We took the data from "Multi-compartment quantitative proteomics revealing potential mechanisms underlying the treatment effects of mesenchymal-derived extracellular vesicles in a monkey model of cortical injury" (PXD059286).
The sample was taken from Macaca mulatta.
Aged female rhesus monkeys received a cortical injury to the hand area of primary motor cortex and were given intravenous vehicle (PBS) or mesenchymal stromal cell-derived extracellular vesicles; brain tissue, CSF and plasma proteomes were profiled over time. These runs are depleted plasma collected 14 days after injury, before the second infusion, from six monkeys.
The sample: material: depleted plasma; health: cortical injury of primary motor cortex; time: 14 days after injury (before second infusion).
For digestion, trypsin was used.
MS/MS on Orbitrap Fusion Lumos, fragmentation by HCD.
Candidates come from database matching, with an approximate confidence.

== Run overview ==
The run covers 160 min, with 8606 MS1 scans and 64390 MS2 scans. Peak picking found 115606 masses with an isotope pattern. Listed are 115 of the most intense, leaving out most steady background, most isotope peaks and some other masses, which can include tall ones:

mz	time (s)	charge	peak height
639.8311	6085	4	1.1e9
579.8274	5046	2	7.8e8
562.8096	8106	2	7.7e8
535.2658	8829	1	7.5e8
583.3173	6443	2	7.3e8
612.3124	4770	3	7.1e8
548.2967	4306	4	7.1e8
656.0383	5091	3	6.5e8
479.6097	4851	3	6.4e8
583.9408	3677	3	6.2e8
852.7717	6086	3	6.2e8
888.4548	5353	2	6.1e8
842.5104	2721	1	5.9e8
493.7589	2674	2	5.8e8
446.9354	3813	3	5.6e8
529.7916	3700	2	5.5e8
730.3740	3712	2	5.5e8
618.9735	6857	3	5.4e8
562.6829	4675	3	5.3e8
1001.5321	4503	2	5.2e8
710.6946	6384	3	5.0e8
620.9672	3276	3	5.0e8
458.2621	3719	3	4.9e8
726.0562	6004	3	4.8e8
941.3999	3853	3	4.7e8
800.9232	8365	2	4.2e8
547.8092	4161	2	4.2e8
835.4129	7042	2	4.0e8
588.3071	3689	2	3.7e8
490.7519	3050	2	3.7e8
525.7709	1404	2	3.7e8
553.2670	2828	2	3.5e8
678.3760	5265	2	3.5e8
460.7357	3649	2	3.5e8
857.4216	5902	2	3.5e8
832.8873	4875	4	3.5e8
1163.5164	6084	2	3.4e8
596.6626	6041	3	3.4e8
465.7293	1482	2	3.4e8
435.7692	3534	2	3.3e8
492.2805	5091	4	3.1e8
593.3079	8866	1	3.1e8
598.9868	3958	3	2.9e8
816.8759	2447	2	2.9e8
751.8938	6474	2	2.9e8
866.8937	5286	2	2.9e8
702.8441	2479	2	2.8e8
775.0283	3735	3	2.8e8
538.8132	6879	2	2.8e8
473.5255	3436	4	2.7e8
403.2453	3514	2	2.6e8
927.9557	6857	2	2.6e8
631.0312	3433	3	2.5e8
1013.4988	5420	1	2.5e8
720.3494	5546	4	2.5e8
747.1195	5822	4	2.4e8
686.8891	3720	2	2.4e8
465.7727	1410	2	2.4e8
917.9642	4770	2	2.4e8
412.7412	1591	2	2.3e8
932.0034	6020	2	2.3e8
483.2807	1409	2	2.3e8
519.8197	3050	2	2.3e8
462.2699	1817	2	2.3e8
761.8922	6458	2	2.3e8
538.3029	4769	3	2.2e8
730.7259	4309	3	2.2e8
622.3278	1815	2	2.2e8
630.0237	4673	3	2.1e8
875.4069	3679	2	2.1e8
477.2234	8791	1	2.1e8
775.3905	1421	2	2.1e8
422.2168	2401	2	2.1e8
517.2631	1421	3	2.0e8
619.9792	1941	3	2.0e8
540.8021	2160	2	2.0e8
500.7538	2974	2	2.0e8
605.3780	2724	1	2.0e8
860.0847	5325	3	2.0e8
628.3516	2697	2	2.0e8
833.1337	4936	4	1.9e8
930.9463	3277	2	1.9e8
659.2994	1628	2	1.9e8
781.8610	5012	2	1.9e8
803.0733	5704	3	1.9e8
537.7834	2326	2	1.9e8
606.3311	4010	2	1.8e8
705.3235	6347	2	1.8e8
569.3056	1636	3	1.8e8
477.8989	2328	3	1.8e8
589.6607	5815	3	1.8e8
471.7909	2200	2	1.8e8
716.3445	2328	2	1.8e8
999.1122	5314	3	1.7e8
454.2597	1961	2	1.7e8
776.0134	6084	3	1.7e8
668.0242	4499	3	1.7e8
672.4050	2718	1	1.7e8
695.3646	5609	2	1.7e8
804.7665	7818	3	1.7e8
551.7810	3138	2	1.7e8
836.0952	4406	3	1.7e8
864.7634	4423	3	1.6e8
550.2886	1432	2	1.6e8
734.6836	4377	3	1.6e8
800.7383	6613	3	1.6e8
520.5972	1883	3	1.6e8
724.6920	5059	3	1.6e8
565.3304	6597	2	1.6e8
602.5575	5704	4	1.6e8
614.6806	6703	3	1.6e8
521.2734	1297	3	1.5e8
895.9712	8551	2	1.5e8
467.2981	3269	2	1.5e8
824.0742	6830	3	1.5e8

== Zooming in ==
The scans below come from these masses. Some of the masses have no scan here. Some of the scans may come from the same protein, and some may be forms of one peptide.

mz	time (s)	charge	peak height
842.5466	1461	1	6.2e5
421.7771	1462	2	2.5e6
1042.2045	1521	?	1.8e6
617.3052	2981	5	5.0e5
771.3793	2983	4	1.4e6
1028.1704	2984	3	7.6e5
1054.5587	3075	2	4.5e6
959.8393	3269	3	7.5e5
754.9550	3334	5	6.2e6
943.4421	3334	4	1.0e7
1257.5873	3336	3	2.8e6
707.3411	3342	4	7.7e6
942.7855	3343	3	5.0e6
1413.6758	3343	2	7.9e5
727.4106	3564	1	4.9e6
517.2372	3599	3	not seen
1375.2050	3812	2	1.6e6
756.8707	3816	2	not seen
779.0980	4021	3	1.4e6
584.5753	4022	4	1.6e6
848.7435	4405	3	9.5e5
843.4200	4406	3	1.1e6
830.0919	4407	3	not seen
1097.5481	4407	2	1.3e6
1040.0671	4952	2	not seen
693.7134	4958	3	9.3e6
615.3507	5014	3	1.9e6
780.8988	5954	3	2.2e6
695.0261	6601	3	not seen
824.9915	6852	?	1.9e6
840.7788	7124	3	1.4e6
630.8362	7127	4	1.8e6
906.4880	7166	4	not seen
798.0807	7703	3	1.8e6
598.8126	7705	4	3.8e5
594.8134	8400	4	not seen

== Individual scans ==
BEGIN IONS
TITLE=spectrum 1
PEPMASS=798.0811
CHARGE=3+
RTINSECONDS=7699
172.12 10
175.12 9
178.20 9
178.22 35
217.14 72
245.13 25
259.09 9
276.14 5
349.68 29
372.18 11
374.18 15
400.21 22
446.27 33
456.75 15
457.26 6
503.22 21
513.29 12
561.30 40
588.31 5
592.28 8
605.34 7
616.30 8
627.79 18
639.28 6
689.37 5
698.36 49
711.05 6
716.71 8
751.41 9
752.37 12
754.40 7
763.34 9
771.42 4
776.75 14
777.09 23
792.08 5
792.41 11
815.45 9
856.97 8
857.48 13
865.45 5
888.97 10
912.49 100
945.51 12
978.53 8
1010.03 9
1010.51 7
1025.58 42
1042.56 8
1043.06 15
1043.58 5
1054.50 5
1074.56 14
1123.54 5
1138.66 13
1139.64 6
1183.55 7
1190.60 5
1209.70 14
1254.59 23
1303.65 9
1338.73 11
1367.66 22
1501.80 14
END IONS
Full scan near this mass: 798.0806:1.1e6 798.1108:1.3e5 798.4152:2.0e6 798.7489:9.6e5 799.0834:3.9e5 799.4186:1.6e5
Putative peptide: MLEEIM[+15.9949]KYEALILTHDASIR (0.99)
Source protein: Fibrinogen gamma chain (FGG, F6UZ20)
Ion assignments: 175.12 -> y1+ +R, 446.27 -> y4+ +ASI, 561.30 -> y5+ +D, 698.36 -> y6+ +H, 349.68 -> y6++, 400.21 -> y7++ +T, 912.49 -> y8+ +L, 456.75 -> y8++, 1025.58 -> y9+ +I, 513.29 -> y9++, 1138.66 -> y10+ +L, 1209.70 -> y11+ +A, 1338.73 -> y12+ +E, 1501.80 -> y13+ +Y, 751.41 -> y13++, 815.45 -> y14++ +K, 888.97 -> y15++ +M[+15.9949], 945.51 -> y16++ +I, 1010.03 -> y17++ +E, 1074.56 -> y18++ +E, 716.71 -> y18+++, 754.40 -> y19+++ +L, 245.13 -> b2+ +ML, 374.18 -> b3+ +E, 503.22 -> b4+ +E, 616.30 -> b5+ +I, 763.34 -> b6+ +M[+15.9949], 1054.50 -> b8+ +KY, 1183.55 -> b9+ +E, 592.28 -> b9++, 1254.59 -> b10+ +A, 627.79 -> b10++, 1367.66 -> b11+ +L, 856.97 -> y15-CH4SO++, 1042.56 -> y18-CH4SO++, 217.14 -> a2+, 588.31 -> a5+, 776.75 -> precursor-CH4SO+++, 792.08 -> precursor-H2O+++, 792.41 -> precursor-NH3+++, 259.09 -> int(EE), 276.14 -> int(M[+15.9949]K), 372.18 -> int(LEE), 777.09 -> precursor-CH4SO+++ iso1, 1043.06 -> y18-CH4SO++ iso1

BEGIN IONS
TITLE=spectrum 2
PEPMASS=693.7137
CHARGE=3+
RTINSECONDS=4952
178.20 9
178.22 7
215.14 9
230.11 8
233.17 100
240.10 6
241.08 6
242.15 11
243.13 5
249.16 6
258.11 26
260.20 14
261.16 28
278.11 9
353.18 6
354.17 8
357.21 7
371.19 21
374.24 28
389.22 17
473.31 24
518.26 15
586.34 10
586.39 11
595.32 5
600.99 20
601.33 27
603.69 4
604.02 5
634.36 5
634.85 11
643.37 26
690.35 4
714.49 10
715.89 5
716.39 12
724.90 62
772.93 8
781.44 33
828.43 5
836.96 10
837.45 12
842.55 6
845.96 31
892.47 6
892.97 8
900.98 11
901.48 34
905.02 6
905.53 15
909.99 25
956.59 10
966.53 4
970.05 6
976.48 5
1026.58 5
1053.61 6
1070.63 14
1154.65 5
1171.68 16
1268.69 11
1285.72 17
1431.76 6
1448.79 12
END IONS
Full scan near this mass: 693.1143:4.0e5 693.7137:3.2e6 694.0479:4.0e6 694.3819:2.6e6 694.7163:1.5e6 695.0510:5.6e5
Putative peptide: FLQEIYNTNNQKIVNLK (0.99)
Source protein: Fibrinogen gamma chain (FGG, F6UZ20)
Ion assignments: 260.20 -> y2+ +LK, 374.24 -> y3+ +N, 473.31 -> y4+ +V, 586.39 -> y5+ +I, 714.49 -> y6+ +K, 842.55 -> y7+ +Q, 956.59 -> y8+ +N, 1070.63 -> y9+ +N, 1171.68 -> y10+ +T, 586.34 -> y10++, 1285.72 -> y11+ +N, 643.37 -> y11++, 1448.79 -> y12+ +Y, 724.90 -> y12++, 781.44 -> y13++ +I, 845.96 -> y14++ +E, 909.99 -> y15++ +Q, 966.53 -> y16++ +L, 261.16 -> b2+ +FL, 389.22 -> b3+ +Q, 518.26 -> b4+ +E, 357.21 -> y3-NH3+, 1053.61 -> y9-NH3+, 1154.65 -> y10-NH3+, 1268.69 -> y11-NH3+, 634.36 -> y11-H2O++, 634.85 -> y11-NH3++, 1431.76 -> y12-NH3+, 715.89 -> y12-H2O++, 716.39 -> y12-NH3++, 772.93 -> y13-NH3++, 836.96 -> y14-H2O++, 837.45 -> y14-NH3++, 900.98 -> y15-H2O++, 233.17 -> a2+, 215.14 -> int(EI-CO), 230.11 -> int(QE-CO), 240.10 -> int(QE-H2O), 242.15 -> int(LQ), 243.13 -> int(EI), 258.11 -> int(QE), 278.11 -> int(YN), 353.18 -> int(LQE-H2O), 371.19 -> int(LQE)

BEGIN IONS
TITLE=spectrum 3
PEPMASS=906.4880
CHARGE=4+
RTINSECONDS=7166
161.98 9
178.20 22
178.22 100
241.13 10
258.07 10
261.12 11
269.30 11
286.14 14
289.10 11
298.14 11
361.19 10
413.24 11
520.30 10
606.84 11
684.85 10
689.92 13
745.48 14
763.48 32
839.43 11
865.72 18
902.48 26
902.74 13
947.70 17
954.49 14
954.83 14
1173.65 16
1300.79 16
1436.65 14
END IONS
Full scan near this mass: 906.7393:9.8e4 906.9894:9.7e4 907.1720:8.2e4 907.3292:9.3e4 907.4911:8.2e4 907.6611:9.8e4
Putative peptide: unassigned

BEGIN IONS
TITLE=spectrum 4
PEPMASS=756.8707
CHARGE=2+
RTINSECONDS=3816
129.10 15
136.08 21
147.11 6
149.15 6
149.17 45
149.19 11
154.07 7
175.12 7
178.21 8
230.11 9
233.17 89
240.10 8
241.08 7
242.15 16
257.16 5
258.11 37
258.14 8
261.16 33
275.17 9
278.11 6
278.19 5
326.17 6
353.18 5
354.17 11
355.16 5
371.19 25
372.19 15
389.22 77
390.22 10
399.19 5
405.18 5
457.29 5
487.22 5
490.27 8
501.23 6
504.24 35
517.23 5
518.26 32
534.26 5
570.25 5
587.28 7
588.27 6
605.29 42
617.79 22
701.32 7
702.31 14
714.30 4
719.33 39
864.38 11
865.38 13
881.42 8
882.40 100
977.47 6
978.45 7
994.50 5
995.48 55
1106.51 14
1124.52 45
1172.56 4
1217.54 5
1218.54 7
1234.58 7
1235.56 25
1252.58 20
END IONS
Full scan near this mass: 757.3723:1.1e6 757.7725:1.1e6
Compared with scan 2, this peptide measures about 566.39 Da lighter. The peaks in common include that scan's b2+, b3+ and b4+. Shifted by that mass: that scan's y9+ to 504.24 (y4+ here), y10+ to 605.29 (y5+ here), y11+ to 719.33 (y6+ here), y12+ to 882.40 (y7+ here).
Putative peptide: FLQEIYNTN[+0.9840]NQK (0.65); else FLQEIYNTNN[+0.9840]QK (0.30)
Source protein: Fibrinogen gamma chain (FGG, F6UZ20)
Ion assignments under the best match: 147.11 -> y1+ +K, 275.17 -> y2+ +Q, 504.24 -> y4+ +N[+0.9840]N, 605.29 -> y5+ +T, 719.33 -> y6+ +N, 882.40 -> y7+ +Y, 995.48 -> y8+ +I, 1252.58 -> y10+ +QE, 261.16 -> b2+ +FL, 389.22 -> b3+ +Q, 518.26 -> b4+ +E, 1124.52 -> b9+, 129.10 -> y1-H2O+, 257.16 -> y2-H2O+, 258.14 -> y2-NH3+, 487.22 -> y4-NH3+, 587.28 -> y5-H2O+, 588.27 -> y5-NH3+, 701.32 -> y6-H2O+, 702.31 -> y6-NH3+, 864.38 -> y7-H2O+, 977.47 -> y8-H2O+, 978.45 -> y8-NH3+, 1234.58 -> y10-H2O+, 1235.56 -> y10-NH3+, 617.79 -> y10-H2O++, 372.19 -> b3-NH3+, 501.23 -> b4-NH3+, 1106.51 -> b9-H2O+, 233.17 -> a2+, 230.11 -> int(QE-CO), 240.10 -> int(QE-H2O), 242.15 -> int(LQ), 258.11 -> int(QE), 278.11 -> int(YN), 353.18 -> int(LQE-H2O), 371.19 -> int(LQE), 534.26 -> int(QEIY), 136.08 -> imm Y

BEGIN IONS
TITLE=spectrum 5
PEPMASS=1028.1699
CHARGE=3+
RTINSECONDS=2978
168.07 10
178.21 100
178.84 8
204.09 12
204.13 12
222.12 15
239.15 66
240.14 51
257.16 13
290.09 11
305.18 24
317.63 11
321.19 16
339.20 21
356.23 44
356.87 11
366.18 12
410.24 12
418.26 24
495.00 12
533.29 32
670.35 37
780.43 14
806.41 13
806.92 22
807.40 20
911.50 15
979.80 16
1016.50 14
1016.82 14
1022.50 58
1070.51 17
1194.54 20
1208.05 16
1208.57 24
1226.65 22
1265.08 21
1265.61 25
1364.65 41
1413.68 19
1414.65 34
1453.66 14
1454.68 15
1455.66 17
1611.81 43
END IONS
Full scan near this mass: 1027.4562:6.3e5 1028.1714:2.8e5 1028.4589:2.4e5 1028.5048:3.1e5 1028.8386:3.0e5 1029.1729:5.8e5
Putative peptide: QKVAQLEEQC[+57.0215]QEPC[+57.0215]KDTVQIHDITGK (0.90)
Source protein: Fibrinogen gamma chain (FGG, F6UZ20)
Ion assignments: 204.13 -> y2+ +GK, 305.18 -> y3+ +T, 418.26 -> y4+ +I, 533.29 -> y5+ +D, 670.35 -> y6+ +H, 911.50 -> y8+ +QI, 1226.65 -> y11+ +DTV, 1611.81 -> y14+ +PC[+57.0215]K, 806.41 -> y14++, 1208.05 -> y20++, 1413.68 -> y24++, 257.16 -> b2+ +QK, 356.23 -> b3+ +V, 1070.51 -> y18-NH3++, 239.15 -> b2-H2O+, 240.14 -> b2-NH3+, 339.20 -> b3-NH3+, 410.24 -> b4-NH3+, 780.43 -> b7-NH3+, 1453.66 -> b12-H2O+, 1454.68 -> b12-NH3+, 1022.50 -> precursor-NH3+++, 366.18 -> int(IHD), 806.92 -> y14++ iso1

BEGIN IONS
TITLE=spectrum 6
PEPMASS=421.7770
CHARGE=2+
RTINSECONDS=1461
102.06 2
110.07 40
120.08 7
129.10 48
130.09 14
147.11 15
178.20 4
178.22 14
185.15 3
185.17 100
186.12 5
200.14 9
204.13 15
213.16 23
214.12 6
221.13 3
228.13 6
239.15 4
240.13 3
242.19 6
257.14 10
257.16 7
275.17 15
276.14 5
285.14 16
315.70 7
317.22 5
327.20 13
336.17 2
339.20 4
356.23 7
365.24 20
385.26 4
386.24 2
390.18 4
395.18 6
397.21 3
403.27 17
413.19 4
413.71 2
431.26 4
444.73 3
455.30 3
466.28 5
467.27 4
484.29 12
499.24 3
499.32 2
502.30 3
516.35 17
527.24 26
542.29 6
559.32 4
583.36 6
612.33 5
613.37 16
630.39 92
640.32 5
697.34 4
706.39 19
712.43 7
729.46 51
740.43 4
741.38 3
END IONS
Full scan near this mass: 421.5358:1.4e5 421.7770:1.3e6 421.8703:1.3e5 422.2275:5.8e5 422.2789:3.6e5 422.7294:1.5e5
Putative peptide: IVNLKQK (0.99)
Source protein: Fibrinogen gamma chain (FGG, F6UZ20)
Ion assignments: 147.11 -> y1+ +K, 275.17 -> y2+ +Q, 403.27 -> y3+ +K, 516.35 -> y4+ +L, 630.39 -> y5+ +N, 315.70 -> y5++, 729.46 -> y6+ +V, 365.24 -> y6++, 213.16 -> b2+ +IV, 327.20 -> b3+ +N, 129.10 -> y1-H2O+, 130.09 -> y1-NH3+, 257.16 -> y2-H2O+, 385.26 -> y3-H2O+, 386.24 -> y3-NH3+, 499.32 -> y4-NH3+, 613.37 -> y5-NH3+, 712.43 -> y6-NH3+, 185.17 -> a2+, 186.12 -> int(VN-CO), 200.14 -> int(NL-CO), 214.12 -> int(VN), 228.13 -> int(NL), 242.19 -> int(LK), 356.23 -> int(NLK), 455.30 -> int(VNLK), 484.29 -> int(NLKQ)
Another precursor seems to contribute: HFQNLGK (2+), giving 204.13 -> y2+, 285.14 -> b2+, 317.22 -> y3+, 413.19 -> b3+, 431.26 -> y4+, 527.24 -> b4+, 559.32 -> y5+, 640.32 -> b5+, 706.39 -> y6+

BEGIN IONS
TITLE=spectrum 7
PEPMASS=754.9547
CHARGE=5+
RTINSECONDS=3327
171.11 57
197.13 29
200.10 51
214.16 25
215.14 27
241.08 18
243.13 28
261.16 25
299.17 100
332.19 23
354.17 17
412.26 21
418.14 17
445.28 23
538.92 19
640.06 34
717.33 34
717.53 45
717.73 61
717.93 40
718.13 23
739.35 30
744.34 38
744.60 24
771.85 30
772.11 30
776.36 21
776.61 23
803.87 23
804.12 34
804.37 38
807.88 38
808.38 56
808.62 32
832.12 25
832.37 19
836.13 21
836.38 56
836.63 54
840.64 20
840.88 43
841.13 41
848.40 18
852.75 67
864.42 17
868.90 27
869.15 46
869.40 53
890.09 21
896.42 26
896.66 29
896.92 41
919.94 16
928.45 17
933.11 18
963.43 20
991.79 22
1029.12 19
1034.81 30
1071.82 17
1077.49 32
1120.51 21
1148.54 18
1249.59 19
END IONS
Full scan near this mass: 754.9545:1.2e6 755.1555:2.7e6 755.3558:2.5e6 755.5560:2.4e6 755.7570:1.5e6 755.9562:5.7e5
Putative peptide: VAQLEEQC[+57.0215]QEPC[+57.0215]KDTVQIHDITGKDC[+57.0215]QDIANK (0.99)
Source protein: Fibrinogen gamma chain (FGG, F6UZ20)
Ion assignments: 261.16 -> y2+ +NK, 332.19 -> y3+ +A, 445.28 -> y4+ +I, 848.40 -> y7+ +C[+57.0215]QD, 963.43 -> y8+ +D, 1148.54 -> y10+ +GK, 1249.59 -> y11+ +T, 739.35 -> y13++ +DI, 807.88 -> y14++ +H, 538.92 -> y14+++, 864.42 -> y15++ +I, 928.45 -> y16++ +Q, 852.75 -> y22+++, 991.79 -> y25+++ +C[+57.0215]QE, 1077.49 -> y27+++ +EQ, 1120.51 -> y28+++ +E, 171.11 -> b2+ +VA, 299.17 -> b3+ +Q, 412.26 -> b4+ +L, 919.94 -> y16-NH3++, 418.14 -> int(EQC[+57.0215])

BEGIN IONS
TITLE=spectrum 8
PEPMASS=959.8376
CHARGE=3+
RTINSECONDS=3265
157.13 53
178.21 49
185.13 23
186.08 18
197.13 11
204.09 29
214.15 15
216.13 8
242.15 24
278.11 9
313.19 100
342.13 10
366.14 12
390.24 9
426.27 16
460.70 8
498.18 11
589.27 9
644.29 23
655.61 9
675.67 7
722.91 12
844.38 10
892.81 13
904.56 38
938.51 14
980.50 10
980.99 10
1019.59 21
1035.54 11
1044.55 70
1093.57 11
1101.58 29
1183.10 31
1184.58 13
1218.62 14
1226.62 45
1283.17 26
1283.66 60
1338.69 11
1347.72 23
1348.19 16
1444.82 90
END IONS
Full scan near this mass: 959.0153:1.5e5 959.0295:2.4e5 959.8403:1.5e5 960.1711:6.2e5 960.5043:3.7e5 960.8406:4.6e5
Putative peptide: AIQLSYNPDESSKPNTIDTATLKSRK (0.90)
Source protein: Fibrinogen gamma chain (FGG, F6UZ20)
Ion assignments: 390.24 -> y3+ +SRK, 904.56 -> y8+, 1019.59 -> y9+ +D, 1444.82 -> y13+, 722.91 -> y13++, 938.51 -> y17++, 1044.55 -> y19++ +PD, 1101.58 -> y20++ +N, 1183.10 -> y21++ +Y, 1226.62 -> y22++ +S, 1283.17 -> y23++ +L, 185.13 -> b2+ +AI, 313.19 -> b3+ +Q, 426.27 -> b4+ +L, 1035.54 -> y19-H2O++, 1338.69 -> y24-NH3++, 157.13 -> a2+, 214.15 -> int(IQ-CO), 216.13 -> int(SK), 242.15 -> int(IQ), 278.11 -> int(YN), 342.13 -> int(PDE), 644.29 -> int(PDESSK), 1283.66 -> y23++ iso1

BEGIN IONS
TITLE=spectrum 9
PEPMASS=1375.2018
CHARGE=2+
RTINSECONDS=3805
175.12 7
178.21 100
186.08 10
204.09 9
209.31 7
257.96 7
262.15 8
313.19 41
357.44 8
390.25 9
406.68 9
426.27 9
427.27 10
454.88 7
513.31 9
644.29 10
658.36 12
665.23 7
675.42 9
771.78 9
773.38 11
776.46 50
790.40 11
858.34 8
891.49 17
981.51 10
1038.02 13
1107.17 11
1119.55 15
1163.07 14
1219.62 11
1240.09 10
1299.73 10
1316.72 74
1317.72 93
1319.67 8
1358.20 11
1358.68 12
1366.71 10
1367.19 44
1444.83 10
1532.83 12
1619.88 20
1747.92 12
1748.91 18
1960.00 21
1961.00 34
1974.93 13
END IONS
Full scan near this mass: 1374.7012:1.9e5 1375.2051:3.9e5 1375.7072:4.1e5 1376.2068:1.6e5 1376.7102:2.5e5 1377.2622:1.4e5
Compared with scan 8, this peptide measures about 128.10 Da lighter. Shared peaks include scan 8's b3+ and b4+. Moved by the same mass: scan 8's y8+ to 776.46 (y7+ here), y9+ to 891.49 (y8+ here), y13+ to 1316.72 (y12+ here).
Putative peptide: AIQLSYNPDESSKPNTIDTATLKSR (0.99)
Source protein: Fibrinogen gamma chain (FGG, F6UZ20)
Ion assignments: 175.12 -> y1+ +R, 262.15 -> y2+ +S, 390.25 -> y3+ +K, 675.42 -> y6+ +ATL, 776.46 -> y7+ +T, 891.49 -> y8+ +D, 1316.72 -> y12+, 1444.83 -> y13+ +K, 1747.92 -> y16+ +ESS, 1960.00 -> y18+ +PD, 313.19 -> b3+ +AIQ, 426.27 -> b4+ +L, 513.31 -> b5+ +S, 790.40 -> b7+ +YN, 1038.02 -> b19++, 658.36 -> b6-H2O+, 773.38 -> b7-NH3+, 1366.71 -> precursor-NH3++, 644.29 -> int(PDESSK), 1317.72 -> y12+ iso1, 1961.00 -> y18+ iso1

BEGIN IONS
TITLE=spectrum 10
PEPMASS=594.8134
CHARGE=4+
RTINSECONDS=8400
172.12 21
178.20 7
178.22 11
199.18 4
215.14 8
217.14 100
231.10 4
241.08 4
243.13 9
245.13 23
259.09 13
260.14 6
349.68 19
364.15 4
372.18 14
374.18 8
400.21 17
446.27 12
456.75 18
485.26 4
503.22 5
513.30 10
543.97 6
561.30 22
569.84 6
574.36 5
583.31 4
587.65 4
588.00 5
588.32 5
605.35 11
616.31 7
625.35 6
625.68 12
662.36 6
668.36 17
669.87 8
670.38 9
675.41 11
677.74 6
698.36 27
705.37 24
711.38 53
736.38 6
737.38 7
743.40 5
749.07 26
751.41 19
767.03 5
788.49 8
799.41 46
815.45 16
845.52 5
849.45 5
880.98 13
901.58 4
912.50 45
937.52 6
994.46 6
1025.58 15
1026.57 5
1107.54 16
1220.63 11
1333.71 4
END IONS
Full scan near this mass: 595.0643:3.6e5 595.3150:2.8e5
Against scan 1, the neutral mass is about 16.00 Da lighter. Recurring here: that scan's y6++, y7++, y8+, y8++, y9+, y9++, y13++ and y14++. Moved by the same mass, divided by the ion's charge: scan 1's y15++ to 880.98, y16++ to 937.52, y18+++ to 711.38, y19+++ to 749.07.
Putative peptide: MLEEIMKYEALILTHDASIR (0.99)
Source protein: Fibrinogen gamma chain (FGG, F6UZ20)
Ion assignments: 446.27 -> y4+, 561.30 -> y5+ +D, 698.36 -> y6+ +H, 349.68 -> y6++, 799.41 -> y7+ +T, 400.21 -> y7++, 912.50 -> y8+ +L, 456.75 -> y8++, 1025.58 -> y9+ +I, 513.30 -> y9++, 569.84 -> y10++ +L, 605.35 -> y11++ +A, 669.87 -> y12++ +E, 751.41 -> y13++ +Y, 815.45 -> y14++ +K, 543.97 -> y14+++, 880.98 -> y15++ +M, 587.65 -> y15+++, 937.52 -> y16++ +I, 625.35 -> y16+++, 668.36 -> y17+++ +E, 711.38 -> y18+++ +E, 749.07 -> y19+++ +L, 245.13 -> b2+ +ML, 374.18 -> b3+ +E, 503.22 -> b4+ +E, 616.31 -> b5+ +I, 217.14 -> a2+, 215.14 -> int(LT), 231.10 -> int(EE-CO), 241.08 -> int(EE-H2O), 243.13 -> int(LE), 259.09 -> int(EE), 260.14 -> int(MK), 364.15 -> int(YEA), 372.18 -> int(LEE), 485.26 -> int(LEEI), 625.68 -> y16+++ iso1, 670.38 -> y12++ iso1

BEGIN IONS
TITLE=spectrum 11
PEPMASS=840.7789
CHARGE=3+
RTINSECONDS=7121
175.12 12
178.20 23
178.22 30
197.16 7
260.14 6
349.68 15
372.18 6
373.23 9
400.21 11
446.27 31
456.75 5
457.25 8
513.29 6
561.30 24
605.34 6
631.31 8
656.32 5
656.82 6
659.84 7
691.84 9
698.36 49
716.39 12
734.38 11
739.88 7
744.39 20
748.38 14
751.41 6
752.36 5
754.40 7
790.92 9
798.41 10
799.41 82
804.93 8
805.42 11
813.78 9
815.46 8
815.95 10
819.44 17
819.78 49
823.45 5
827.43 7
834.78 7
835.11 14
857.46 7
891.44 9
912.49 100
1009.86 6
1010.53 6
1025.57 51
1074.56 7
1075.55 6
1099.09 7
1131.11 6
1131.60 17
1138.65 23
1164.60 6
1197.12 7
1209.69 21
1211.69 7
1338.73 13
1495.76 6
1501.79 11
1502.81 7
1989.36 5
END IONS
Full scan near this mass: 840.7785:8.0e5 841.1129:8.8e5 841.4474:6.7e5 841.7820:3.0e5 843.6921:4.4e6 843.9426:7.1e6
Compared with scan 1, the neutral mass is about 128.09 Da heavier. Shared peaks include scan 1's y10+, y11+, y12+, y13+, y13++, y14++, y18++ and y19+++. Moved by the same mass, divided by the ion's charge: scan 1's b2+ to 373.23 (b3+ here), b4+ to 631.31 (b5+ here), b5+ to 744.39 (b6+ here), b6+ to 891.44 (b7+ here), b9++ to 656.32 (b10++ here).
Putative peptide: KMLEEIM[+15.9949]KYEALILTHDASIR (0.99)
Source protein: Fibrinogen gamma chain (FGG, F6UZ20)
Ion assignments: 175.12 -> y1+ +R, 446.27 -> y4+ +ASI, 561.30 -> y5+ +D, 698.36 -> y6+ +H, 349.68 -> y6++, 799.41 -> y7+ +T, 400.21 -> y7++, 912.49 -> y8+ +L, 456.75 -> y8++, 1025.57 -> y9+ +I, 513.29 -> y9++, 1138.65 -> y10+ +L, 1209.69 -> y11+ +A, 1338.73 -> y12+ +E, 1501.79 -> y13+ +Y, 751.41 -> y13++, 815.46 -> y14++ +K, 1074.56 -> y18++, 1131.11 -> y19++ +L, 754.40 -> y19+++, 260.14 -> b2+ +KM, 373.23 -> b3+ +L, 631.31 -> b5+ +EE, 744.39 -> b6+ +I, 891.44 -> b7+ +M[+15.9949], 656.32 -> b10++ +KYE, 691.84 -> b11++ +A, 1495.76 -> b12+ +L, 748.38 -> b12++, 804.93 -> b13++ +I, 827.43 -> b7-CH4SO+, 1164.60 -> b9-H2O+, 819.44 -> precursor-CH4SO+++, 834.78 -> precursor-H2O+++, 835.11 -> precursor-NH3+++, 372.18 -> int(LEE), 656.82 -> b10++ iso1

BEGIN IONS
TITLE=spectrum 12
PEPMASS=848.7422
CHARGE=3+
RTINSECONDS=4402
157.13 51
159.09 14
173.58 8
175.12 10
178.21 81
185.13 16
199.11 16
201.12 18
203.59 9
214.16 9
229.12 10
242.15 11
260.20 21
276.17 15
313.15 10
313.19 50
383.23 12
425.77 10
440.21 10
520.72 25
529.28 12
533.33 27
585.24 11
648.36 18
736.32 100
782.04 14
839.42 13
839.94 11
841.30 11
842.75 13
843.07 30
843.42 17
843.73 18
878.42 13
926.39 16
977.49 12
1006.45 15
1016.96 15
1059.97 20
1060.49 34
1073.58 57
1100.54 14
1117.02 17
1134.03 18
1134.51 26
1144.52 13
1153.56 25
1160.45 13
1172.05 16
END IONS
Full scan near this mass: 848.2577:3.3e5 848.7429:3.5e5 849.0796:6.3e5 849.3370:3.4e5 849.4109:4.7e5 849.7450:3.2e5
Putative peptide: AIQLSYNPDESSKPNTIDTATLK with a calcium ion in place of two protons (+37.947 Da); the site is not settled (0.40); else other (0.60)
Source protein: Fibrinogen gamma chain (FGG, F6UZ20), if the peptide is right
Ion assignments: 260.20 -> y2+ +LK, 533.33 -> y5+ +TAT, 648.36 -> y6+ +D, 1073.58 -> y10+, 1059.97 -> y19++, 185.13 -> b2+ +AI, 313.19 -> b3+ +Q, 736.32 -> b13++, 1006.45 -> b18++, 1134.51 -> b21-NH3++, 157.13 -> a2+, 842.75 -> precursor-H2O+++, 843.07 -> precursor-NH3+++, 201.12 -> int(LS), 229.12 -> int(ID), 242.15 -> int(IQ), 313.15 -> int(PNT)

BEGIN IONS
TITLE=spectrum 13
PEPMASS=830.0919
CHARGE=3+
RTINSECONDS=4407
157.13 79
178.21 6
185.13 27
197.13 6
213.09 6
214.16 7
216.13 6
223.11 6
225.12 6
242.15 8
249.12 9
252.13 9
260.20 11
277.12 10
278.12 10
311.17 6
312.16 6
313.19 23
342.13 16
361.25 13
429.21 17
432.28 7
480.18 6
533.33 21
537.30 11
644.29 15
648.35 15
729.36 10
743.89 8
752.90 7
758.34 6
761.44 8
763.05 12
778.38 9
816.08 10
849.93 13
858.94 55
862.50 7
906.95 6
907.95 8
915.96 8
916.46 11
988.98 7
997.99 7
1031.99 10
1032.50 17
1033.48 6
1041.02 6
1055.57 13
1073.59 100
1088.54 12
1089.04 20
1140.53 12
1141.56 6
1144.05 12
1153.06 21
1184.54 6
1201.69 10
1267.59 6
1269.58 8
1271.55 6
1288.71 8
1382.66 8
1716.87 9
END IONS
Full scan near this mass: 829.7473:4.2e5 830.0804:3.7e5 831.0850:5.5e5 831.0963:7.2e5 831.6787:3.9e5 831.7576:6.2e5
Compared with scan 8, the neutral mass is about 389.24 Da lighter. Recurring here: scan 8's b2+ and b3+. Moved by the same mass, divided by the ion's charge: scan 8's y22++ to 1031.99 (y19++ here), y23++ to 1088.54 (y20++ here).
Putative peptide: AIQLS[-18.0106]YNPDESSKPNTIDTATLK (0.75); else AIQLSYNPD[-18.0106]ESSKPNTIDTATLK (0.05); else other (0.20)
Source protein: Fibrinogen gamma chain (FGG, F6UZ20), if the peptide is right
Ion assignments under the best match: 260.20 -> y2+ +LK, 361.25 -> y3+ +T, 432.28 -> y4+ +A, 533.33 -> y5+ +T, 648.35 -> y6+ +D, 761.44 -> y7+ +I, 862.50 -> y8+ +T, 1073.59 -> y10+ +PN, 537.30 -> y10++, 1201.69 -> y11+ +K, 1288.71 -> y12+ +S, 752.90 -> y14++ +ES, 1716.87 -> y16+ +PD, 858.94 -> y16++, 915.96 -> y17++ +N, 1031.99 -> y19++ +S[-18.0106]Y, 1088.54 -> y20++ +L, 185.13 -> b2+ +AI, 313.19 -> b3+ +Q, 1055.57 -> y10-H2O+, 743.89 -> y14-H2O++, 849.93 -> y16-H2O++, 906.95 -> y17-H2O++, 988.98 -> y18-NH3++, 1144.05 -> y21-NH3++, 1269.58 -> b12-H2O+, 157.13 -> a2+, 213.09 -> int(PD), 214.16 -> int(IQ-CO), 216.13 -> int(SK), 242.15 -> int(IQ), 311.17 -> int(QLS[-18.0106]), 342.13 -> int(PDE), 644.29 -> int(PDESSK), 916.46 -> y17++ iso1, 1032.50 -> y19++ iso1, 1089.04 -> y20++ iso1

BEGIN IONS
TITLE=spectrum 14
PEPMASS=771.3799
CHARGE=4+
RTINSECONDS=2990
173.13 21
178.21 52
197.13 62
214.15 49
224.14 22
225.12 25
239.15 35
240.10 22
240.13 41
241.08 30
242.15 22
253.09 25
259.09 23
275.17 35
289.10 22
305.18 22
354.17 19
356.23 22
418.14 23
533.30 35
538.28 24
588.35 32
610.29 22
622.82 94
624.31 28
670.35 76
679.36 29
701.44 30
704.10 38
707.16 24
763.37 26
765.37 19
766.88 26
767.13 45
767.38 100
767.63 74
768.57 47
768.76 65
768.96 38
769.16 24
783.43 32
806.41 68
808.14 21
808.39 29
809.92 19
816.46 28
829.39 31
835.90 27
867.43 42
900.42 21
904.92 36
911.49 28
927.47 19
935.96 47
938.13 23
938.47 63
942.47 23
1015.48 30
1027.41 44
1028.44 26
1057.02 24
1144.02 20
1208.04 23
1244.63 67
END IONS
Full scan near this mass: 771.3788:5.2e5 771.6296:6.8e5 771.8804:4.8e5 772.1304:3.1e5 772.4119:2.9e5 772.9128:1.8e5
Same neutral mass as scan 5, at another charge and at about the same time. Recurring here: scan 5's b3+, y3+, y5+, y6+, y8+, y14++ and y20++.
Putative peptide: QKVAQLEEQC[+57.0215]QEPC[+57.0215]KDTVQIHDITGK (0.90)
Source protein: Fibrinogen gamma chain (FGG, F6UZ20)
Ion assignments: 305.18 -> y3+ +TGK, 533.30 -> y5+ +DI, 670.35 -> y6+ +H, 783.43 -> y7+ +I, 911.49 -> y8+ +Q, 806.41 -> y14++, 1208.04 -> y20++, 356.23 -> b3+ +QKV, 239.15 -> b2-H2O+, 240.13 -> b2-NH3+, 766.88 -> precursor-H2O++++, 767.13 -> precursor-NH3++++, 418.14 -> int(EQC[+57.0215]), 767.38 -> precursor-NH3++++ iso1, 767.63 -> precursor-NH3++++ iso2

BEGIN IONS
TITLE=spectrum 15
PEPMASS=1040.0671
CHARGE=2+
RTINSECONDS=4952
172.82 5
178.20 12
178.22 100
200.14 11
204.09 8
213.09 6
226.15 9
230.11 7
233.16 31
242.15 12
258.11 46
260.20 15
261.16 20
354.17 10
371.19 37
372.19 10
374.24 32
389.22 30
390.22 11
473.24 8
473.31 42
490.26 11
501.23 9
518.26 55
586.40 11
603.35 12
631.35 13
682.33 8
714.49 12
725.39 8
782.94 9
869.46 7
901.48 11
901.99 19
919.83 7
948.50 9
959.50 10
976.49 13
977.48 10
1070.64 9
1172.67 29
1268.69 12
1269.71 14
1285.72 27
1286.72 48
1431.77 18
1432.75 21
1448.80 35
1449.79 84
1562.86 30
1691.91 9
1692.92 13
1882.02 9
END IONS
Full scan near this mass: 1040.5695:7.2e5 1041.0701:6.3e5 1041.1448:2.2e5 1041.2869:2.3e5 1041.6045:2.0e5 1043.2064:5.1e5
The same neutral mass as scan 2, in a different charge state and at about the same time. The peaks in common include scan 2's y2+, y3+, y4+, y5+, y6+, y9+, y11+ and y12+.
Putative peptide: FLQEIYNTNNQKIVNLK (0.99)
Source protein: Fibrinogen gamma chain (FGG, F6UZ20)
Ion assignments: 260.20 -> y2+ +LK, 374.24 -> y3+ +N, 473.31 -> y4+ +V, 586.40 -> y5+ +I, 714.49 -> y6+ +K, 1070.64 -> y9+ +NNQ, 1285.72 -> y11+ +NT, 1448.80 -> y12+ +Y, 261.16 -> b2+ +FL, 389.22 -> b3+ +Q, 518.26 -> b4+ +E, 631.35 -> b5+ +I, 1268.69 -> y11-NH3+, 1431.77 -> y12-NH3+, 372.19 -> b3-NH3+, 501.23 -> b4-NH3+, 901.48 -> b15-H2O++, 233.16 -> a2+, 603.35 -> a5+, 371.19 -> int(LQE), 901.99 -> b15-H2O++ iso1

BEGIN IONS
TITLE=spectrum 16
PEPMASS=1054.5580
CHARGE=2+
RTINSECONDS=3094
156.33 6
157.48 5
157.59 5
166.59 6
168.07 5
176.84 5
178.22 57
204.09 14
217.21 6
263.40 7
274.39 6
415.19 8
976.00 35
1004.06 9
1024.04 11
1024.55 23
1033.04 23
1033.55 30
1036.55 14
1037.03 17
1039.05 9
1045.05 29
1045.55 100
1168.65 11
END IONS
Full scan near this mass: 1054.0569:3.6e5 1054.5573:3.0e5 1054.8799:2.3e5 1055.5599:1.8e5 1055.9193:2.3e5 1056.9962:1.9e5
Putative peptide: no peptide assigned

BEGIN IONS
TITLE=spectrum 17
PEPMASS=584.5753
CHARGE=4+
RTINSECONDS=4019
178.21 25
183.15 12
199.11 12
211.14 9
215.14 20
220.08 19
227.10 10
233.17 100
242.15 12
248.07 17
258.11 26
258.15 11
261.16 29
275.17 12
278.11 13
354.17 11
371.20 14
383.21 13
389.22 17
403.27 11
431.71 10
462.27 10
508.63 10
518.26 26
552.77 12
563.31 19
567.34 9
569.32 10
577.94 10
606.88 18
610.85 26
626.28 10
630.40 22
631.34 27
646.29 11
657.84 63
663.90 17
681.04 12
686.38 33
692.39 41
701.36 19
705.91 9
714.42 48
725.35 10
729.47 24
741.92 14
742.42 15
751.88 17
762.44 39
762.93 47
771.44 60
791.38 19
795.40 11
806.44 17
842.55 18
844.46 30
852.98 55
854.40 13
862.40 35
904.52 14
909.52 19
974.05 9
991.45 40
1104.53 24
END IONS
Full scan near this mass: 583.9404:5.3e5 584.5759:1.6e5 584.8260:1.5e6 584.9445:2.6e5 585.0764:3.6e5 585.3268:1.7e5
Compared with scan 15, this peptide measures about 256.15 Da heavier. The peaks in common include that scan's b2+, b3+, b4+ and b5+. Shifted by that mass: that scan's y3+ to 630.40 (y5+ here), y4+ to 729.47 (y6+ here), y5+ to 842.55 (y7+ here).
Putative peptide: FLQEIYNTNNQKIVNLKQK (0.99)
Source protein: Fibrinogen gamma chain (FGG, F6UZ20)
Ion assignments: 275.17 -> y2+ +QK, 403.27 -> y3+ +K, 630.40 -> y5+ +NL, 729.47 -> y6+ +V, 842.55 -> y7+ +I, 606.88 -> y10++ +NQK, 663.90 -> y11++ +N, 714.42 -> y12++ +T, 771.44 -> y13++ +N, 852.98 -> y14++ +Y, 909.52 -> y15++ +I, 974.05 -> y16++ +E, 692.39 -> y17+++ +Q, 261.16 -> b2+ +FL, 389.22 -> b3+ +Q, 518.26 -> b4+ +E, 631.34 -> b5+ +I, 258.15 -> y2-NH3+, 705.91 -> y12-NH3++, 762.44 -> y13-H2O++, 762.93 -> y13-NH3++, 844.46 -> y14-NH3++, 795.40 -> b13-NH3++, 233.17 -> a2+, 242.15 -> int(LQ), 258.11 -> int(QE), 278.11 -> int(YN), 371.20 -> int(LQE)
Another precursor seems to contribute: C[+57.0215]STSPLLEAC[+57.0215]TFHRA (3+), giving 248.07 -> b2+, 646.29 -> b6+, 862.40 -> y7+, 991.45 -> y8+, 1104.53 -> y9+

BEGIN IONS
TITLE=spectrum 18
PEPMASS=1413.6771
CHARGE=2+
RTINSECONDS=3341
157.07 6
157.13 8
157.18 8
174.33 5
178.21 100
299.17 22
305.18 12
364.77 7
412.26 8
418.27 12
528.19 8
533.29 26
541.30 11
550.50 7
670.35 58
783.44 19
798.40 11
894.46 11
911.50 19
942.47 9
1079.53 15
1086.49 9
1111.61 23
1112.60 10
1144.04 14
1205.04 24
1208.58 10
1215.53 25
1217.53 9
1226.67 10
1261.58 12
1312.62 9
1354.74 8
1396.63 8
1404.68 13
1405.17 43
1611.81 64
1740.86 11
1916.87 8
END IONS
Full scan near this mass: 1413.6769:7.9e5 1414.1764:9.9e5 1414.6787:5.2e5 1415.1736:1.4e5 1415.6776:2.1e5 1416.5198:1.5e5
Compared with scan 5, this peptide measures about 256.15 Da lighter. Recurring here: scan 5's y3+, y4+, y5+, y8+ and y14+.
Putative peptide: VAQLEEQC[+57.0215]QEPC[+57.0215]KDTVQIHDITGK (0.99)
Source protein: Fibrinogen gamma chain (FGG, F6UZ20)
Ion assignments: 305.18 -> y3+ +TGK, 418.27 -> y4+ +I, 533.29 -> y5+ +D, 783.44 -> y7+ +IH, 911.50 -> y8+ +Q, 1111.61 -> y10+ +TV, 1354.74 -> y12+ +KD, 1611.81 -> y14+ +PC[+57.0215], 1740.86 -> y15+ +E, 299.17 -> b3+ +VAQ, 412.26 -> b4+ +L, 541.30 -> b5+ +E, 670.35 -> b6+ +E, 798.40 -> b7+ +Q, 1086.49 -> b9+ +C[+57.0215]Q, 1215.53 -> b10+ +E, 1205.04 -> b20++, 1261.58 -> b21++ +I, 894.46 -> y8-NH3+, 1404.68 -> precursor-H2O++, 1405.17 -> precursor-NH3++

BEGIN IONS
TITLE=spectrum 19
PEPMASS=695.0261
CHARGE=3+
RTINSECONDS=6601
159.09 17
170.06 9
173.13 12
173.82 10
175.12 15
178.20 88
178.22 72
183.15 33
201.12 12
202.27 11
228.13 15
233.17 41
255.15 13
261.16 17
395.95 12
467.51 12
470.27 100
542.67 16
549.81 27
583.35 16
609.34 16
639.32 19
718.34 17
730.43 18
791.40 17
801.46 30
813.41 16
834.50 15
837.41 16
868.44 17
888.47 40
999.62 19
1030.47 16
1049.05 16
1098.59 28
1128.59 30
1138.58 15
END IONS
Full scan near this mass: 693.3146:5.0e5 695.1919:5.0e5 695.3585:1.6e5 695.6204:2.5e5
Putative peptide: unassigned

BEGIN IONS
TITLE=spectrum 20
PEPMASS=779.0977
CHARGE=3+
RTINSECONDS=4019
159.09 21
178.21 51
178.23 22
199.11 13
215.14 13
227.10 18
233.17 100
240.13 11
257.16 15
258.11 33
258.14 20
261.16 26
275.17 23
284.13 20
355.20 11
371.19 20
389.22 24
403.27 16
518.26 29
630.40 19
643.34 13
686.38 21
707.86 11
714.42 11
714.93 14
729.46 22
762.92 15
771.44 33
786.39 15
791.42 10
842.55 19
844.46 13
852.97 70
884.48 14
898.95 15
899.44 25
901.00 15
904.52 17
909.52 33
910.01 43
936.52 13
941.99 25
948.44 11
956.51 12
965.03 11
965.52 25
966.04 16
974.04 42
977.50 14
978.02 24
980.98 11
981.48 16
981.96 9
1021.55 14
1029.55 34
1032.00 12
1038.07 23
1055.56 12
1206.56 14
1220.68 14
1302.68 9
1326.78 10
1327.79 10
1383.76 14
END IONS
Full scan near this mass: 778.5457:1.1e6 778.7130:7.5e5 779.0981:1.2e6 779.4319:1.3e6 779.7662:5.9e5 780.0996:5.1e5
Same neutral mass as scan 17, in a different charge state and at about the same time. Recurring here: scan 17's y5+, y6+, y7+, y12++, y13++, y14++, y15++ and y16++.
Putative peptide: FLQEIYNTNNQKIVNLKQK (0.99)
Source protein: Fibrinogen gamma chain (FGG, F6UZ20)
Ion assignments: 275.17 -> y2+ +QK, 403.27 -> y3+ +K, 630.40 -> y5+ +NL, 729.46 -> y6+ +V, 842.55 -> y7+ +I, 1326.78 -> y11+, 714.42 -> y12++ +T, 771.44 -> y13++ +N, 852.97 -> y14++ +Y, 909.52 -> y15++ +I, 974.04 -> y16++ +E, 1038.07 -> y17++ +Q, 261.16 -> b2+ +FL, 389.22 -> b3+ +Q, 518.26 -> b4+ +E, 257.16 -> y2-H2O+, 258.14 -> y2-NH3+, 762.92 -> y13-NH3++, 901.00 -> y15-NH3++, 965.03 -> y16-H2O++, 965.52 -> y16-NH3++, 1029.55 -> y17-NH3++, 233.17 -> a2+, 258.11 -> int(QE), 371.19 -> int(LQE), 714.93 -> y12++ iso1, 910.01 -> y15++ iso1

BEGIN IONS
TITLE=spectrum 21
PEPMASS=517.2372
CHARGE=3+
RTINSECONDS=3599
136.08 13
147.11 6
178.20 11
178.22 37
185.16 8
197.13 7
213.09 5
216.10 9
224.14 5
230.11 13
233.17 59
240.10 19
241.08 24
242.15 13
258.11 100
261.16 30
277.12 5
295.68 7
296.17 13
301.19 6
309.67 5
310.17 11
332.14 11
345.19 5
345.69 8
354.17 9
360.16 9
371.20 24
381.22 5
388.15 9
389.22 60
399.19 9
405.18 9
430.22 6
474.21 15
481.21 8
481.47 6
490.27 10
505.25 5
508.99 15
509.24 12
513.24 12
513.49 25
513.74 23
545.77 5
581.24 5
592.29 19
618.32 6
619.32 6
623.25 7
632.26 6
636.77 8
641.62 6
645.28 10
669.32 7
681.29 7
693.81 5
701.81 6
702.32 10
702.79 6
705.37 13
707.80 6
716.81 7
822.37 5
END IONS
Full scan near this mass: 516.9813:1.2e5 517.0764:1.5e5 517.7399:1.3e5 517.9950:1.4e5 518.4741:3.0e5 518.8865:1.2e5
Putative peptide: unassigned

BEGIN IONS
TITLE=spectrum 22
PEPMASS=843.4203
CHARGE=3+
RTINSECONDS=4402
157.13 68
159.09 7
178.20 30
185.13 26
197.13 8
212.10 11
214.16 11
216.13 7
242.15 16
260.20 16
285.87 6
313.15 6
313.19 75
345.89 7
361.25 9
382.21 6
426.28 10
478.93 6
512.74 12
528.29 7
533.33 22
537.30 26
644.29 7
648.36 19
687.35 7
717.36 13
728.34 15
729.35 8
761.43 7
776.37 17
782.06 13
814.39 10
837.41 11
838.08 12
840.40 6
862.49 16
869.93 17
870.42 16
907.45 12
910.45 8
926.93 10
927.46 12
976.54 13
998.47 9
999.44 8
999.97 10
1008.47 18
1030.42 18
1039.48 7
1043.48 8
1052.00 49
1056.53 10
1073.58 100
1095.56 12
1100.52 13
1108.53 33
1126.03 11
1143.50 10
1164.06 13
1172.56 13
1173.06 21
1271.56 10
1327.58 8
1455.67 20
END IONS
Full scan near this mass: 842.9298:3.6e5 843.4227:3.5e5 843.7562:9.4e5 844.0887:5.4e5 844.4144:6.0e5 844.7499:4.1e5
Against scan 8, this peptide measures about 349.25 Da lighter. Shared peaks include scan 8's b2+, b3+ and b4+. Moved by the same mass, divided by the ion's charge: scan 8's y19++ to 869.93 (y16++ here), y20++ to 926.93 (y17++ here), y21++ to 1008.47 (y18++ here), y22++ to 1052.00 (y19++ here), y23++ to 1108.53 (y20++ here).
Putative peptide: AIQLSYNPDESSKPNTIDTATLK with a sodium ion in place of a proton (+21.982 Da) (unlocalised) (0.90)
Source protein: Fibrinogen gamma chain (FGG, F6UZ20)
Ion assignments: 260.20 -> y2+ +LK, 361.25 -> y3+ +T, 533.33 -> y5+ +TA, 648.36 -> y6+ +D, 761.43 -> y7+ +I, 862.49 -> y8+ +T, 976.54 -> y9+ +N, 1073.58 -> y10+ +P, 537.30 -> y10++, 869.93 -> y16++, 926.93 -> y17++ +N, 1008.47 -> y18++ +Y, 1052.00 -> y19++ +S, 1108.53 -> y20++ +L, 1172.56 -> y21++ +Q, 185.13 -> b2+ +AI, 313.19 -> b3+ +Q, 426.28 -> b4+ +L, 1327.58 -> b12+, 1455.67 -> b13+ +K, 728.34 -> b13++, 998.47 -> b18++, 528.29 -> y10-H2O++, 999.97 -> y18-NH3++, 1043.48 -> y19-NH3++, 1164.06 -> y21-NH3++, 1126.03 -> b21-H2O++, 157.13 -> a2+, 837.41 -> precursor-H2O+++, 212.10 -> int(NP), 214.16 -> int(IQ-CO), 216.13 -> int(SK), 242.15 -> int(IQ), 313.15 -> int(PNT), 1173.06 -> y21++ iso1

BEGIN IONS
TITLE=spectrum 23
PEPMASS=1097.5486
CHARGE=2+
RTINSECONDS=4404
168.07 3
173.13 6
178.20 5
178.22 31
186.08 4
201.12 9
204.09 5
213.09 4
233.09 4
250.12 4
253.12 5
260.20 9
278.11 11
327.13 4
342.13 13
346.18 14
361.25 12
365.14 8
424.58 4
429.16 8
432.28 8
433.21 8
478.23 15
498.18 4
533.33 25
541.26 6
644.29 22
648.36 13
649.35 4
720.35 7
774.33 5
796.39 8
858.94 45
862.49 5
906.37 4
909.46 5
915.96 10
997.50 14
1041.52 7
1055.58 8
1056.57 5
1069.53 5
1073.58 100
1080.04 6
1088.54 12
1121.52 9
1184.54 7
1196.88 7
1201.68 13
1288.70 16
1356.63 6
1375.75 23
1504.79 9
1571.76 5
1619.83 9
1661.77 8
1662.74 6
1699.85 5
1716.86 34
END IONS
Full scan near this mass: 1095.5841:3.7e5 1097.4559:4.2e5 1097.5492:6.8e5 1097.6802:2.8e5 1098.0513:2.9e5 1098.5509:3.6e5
Compared with scan 22, this peptide measures about 334.16 Da lighter. The two peak together, so the shorter may have broken off the longer in the ion source. The peaks in common include that scan's y2+, y3+, y5+, y6+, y8+ and y10+. Shifted by that mass: scan 22's b13+ to 1121.52 (b10+ here).
Putative peptide: LSYNPDESSKPNTIDTATLK (0.99)
Source protein: Fibrinogen gamma chain (FGG, F6UZ20)
Ion assignments: 260.20 -> y2+ +LK, 361.25 -> y3+ +T, 432.28 -> y4+ +A, 533.33 -> y5+ +T, 648.36 -> y6+ +D, 862.49 -> y8+ +TI, 1073.58 -> y10+ +PN, 1201.68 -> y11+ +K, 1288.70 -> y12+ +S, 1375.75 -> y13+ +S, 1504.79 -> y14+ +E, 1619.83 -> y15+ +D, 1716.86 -> y16+ +P, 858.94 -> y16++, 915.96 -> y17++ +N, 997.50 -> y18++ +Y, 201.12 -> b2+ +LS, 478.23 -> b4+ +YN, 1121.52 -> b10+, 1661.77 -> b15+, 1055.58 -> y10-H2O+, 1056.57 -> y10-NH3+, 1699.85 -> y16-NH3+, 346.18 -> b3-H2O+, 173.13 -> a2+, 1088.54 -> precursor-H2O++, 213.09 -> int(PD), 250.12 -> int(YN-CO), 278.11 -> int(YN), 327.13 -> int(NPD), 342.13 -> int(PDE), 365.14 -> int(SYN), 429.16 -> int(PDES), 541.26 -> int(PNTID), 644.29 -> int(PDESSK)

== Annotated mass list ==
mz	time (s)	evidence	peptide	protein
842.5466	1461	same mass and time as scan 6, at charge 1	IVNLKQK	FGG
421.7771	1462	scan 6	IVNLKQK	FGG
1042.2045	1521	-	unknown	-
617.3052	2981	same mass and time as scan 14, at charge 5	QKVAQLEEQC[+57.0215]QEPC[+57.0215]KDTVQIHDITGK	FGG
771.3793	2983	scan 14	QKVAQLEEQC[+57.0215]QEPC[+57.0215]KDTVQIHDITGK	FGG
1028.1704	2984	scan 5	QKVAQLEEQC[+57.0215]QEPC[+57.0215]KDTVQIHDITGK	FGG
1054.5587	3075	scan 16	unknown	-
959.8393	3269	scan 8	AIQLSYNPDESSKPNTIDTATLKSRK	FGG
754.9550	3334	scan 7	VAQLEEQC[+57.0215]QEPC[+57.0215]KDTVQIHDITGKDC[+57.0215]QDIANK	FGG
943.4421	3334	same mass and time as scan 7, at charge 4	VAQLEEQC[+57.0215]QEPC[+57.0215]KDTVQIHDITGKDC[+57.0215]QDIANK	FGG
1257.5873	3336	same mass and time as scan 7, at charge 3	VAQLEEQC[+57.0215]QEPC[+57.0215]KDTVQIHDITGKDC[+57.0215]QDIANK	FGG
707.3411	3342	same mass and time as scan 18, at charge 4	VAQLEEQC[+57.0215]QEPC[+57.0215]KDTVQIHDITGK	FGG
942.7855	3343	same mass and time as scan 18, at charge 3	VAQLEEQC[+57.0215]QEPC[+57.0215]KDTVQIHDITGK	FGG
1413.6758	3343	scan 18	VAQLEEQC[+57.0215]QEPC[+57.0215]KDTVQIHDITGK	FGG
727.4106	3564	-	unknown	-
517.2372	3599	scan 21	unknown	-
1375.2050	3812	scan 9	AIQLSYNPDESSKPNTIDTATLKSR	FGG
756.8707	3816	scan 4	FLQEIYNTN[+0.9840]NQK (site uncertain)	FGG
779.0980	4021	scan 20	FLQEIYNTNNQKIVNLKQK	FGG
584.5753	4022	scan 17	FLQEIYNTNNQKIVNLKQK	FGG
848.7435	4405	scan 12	AIQLSYNPDESSKPNTIDTATLK + a calcium ion in place of two protons (+37.947 Da) (site open) (only a guess)	FGG, if the peptide is right
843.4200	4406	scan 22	AIQLSYNPDESSKPNTIDTATLK with a sodium ion in place of a proton (+21.982 Da); the site is not settled	FGG
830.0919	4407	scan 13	AIQLS[-18.0106]YNPDESSKPNTIDTATLK (uncertain)	FGG, if the peptide is right
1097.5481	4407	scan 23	LSYNPDESSKPNTIDTATLK	FGG
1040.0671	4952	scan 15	FLQEIYNTNNQKIVNLK	FGG
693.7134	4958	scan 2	FLQEIYNTNNQKIVNLK	FGG
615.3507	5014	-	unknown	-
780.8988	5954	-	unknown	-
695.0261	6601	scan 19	unknown	-
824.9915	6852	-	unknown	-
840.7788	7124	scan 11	KMLEEIM[+15.9949]KYEALILTHDASIR	FGG
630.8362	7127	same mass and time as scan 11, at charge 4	KMLEEIM[+15.9949]KYEALILTHDASIR	FGG
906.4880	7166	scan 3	unknown	-
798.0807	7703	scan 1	MLEEIM[+15.9949]KYEALILTHDASIR	FGG
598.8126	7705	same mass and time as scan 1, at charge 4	MLEEIM[+15.9949]KYEALILTHDASIR	FGG
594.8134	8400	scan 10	MLEEIMKYEALILTHDASIR	FGG

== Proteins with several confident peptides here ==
- Scans 1, 2, 4, 5, 6, 7, 8, 9, 10, 11, 14, 15, 17, 18, 20, 22 and 23: 13 peptides of Fibrinogen gamma chain (FGG, F6UZ20). These scans cover residues 89-185 of its 437 residues. Scans 12 and 13 may belong here too.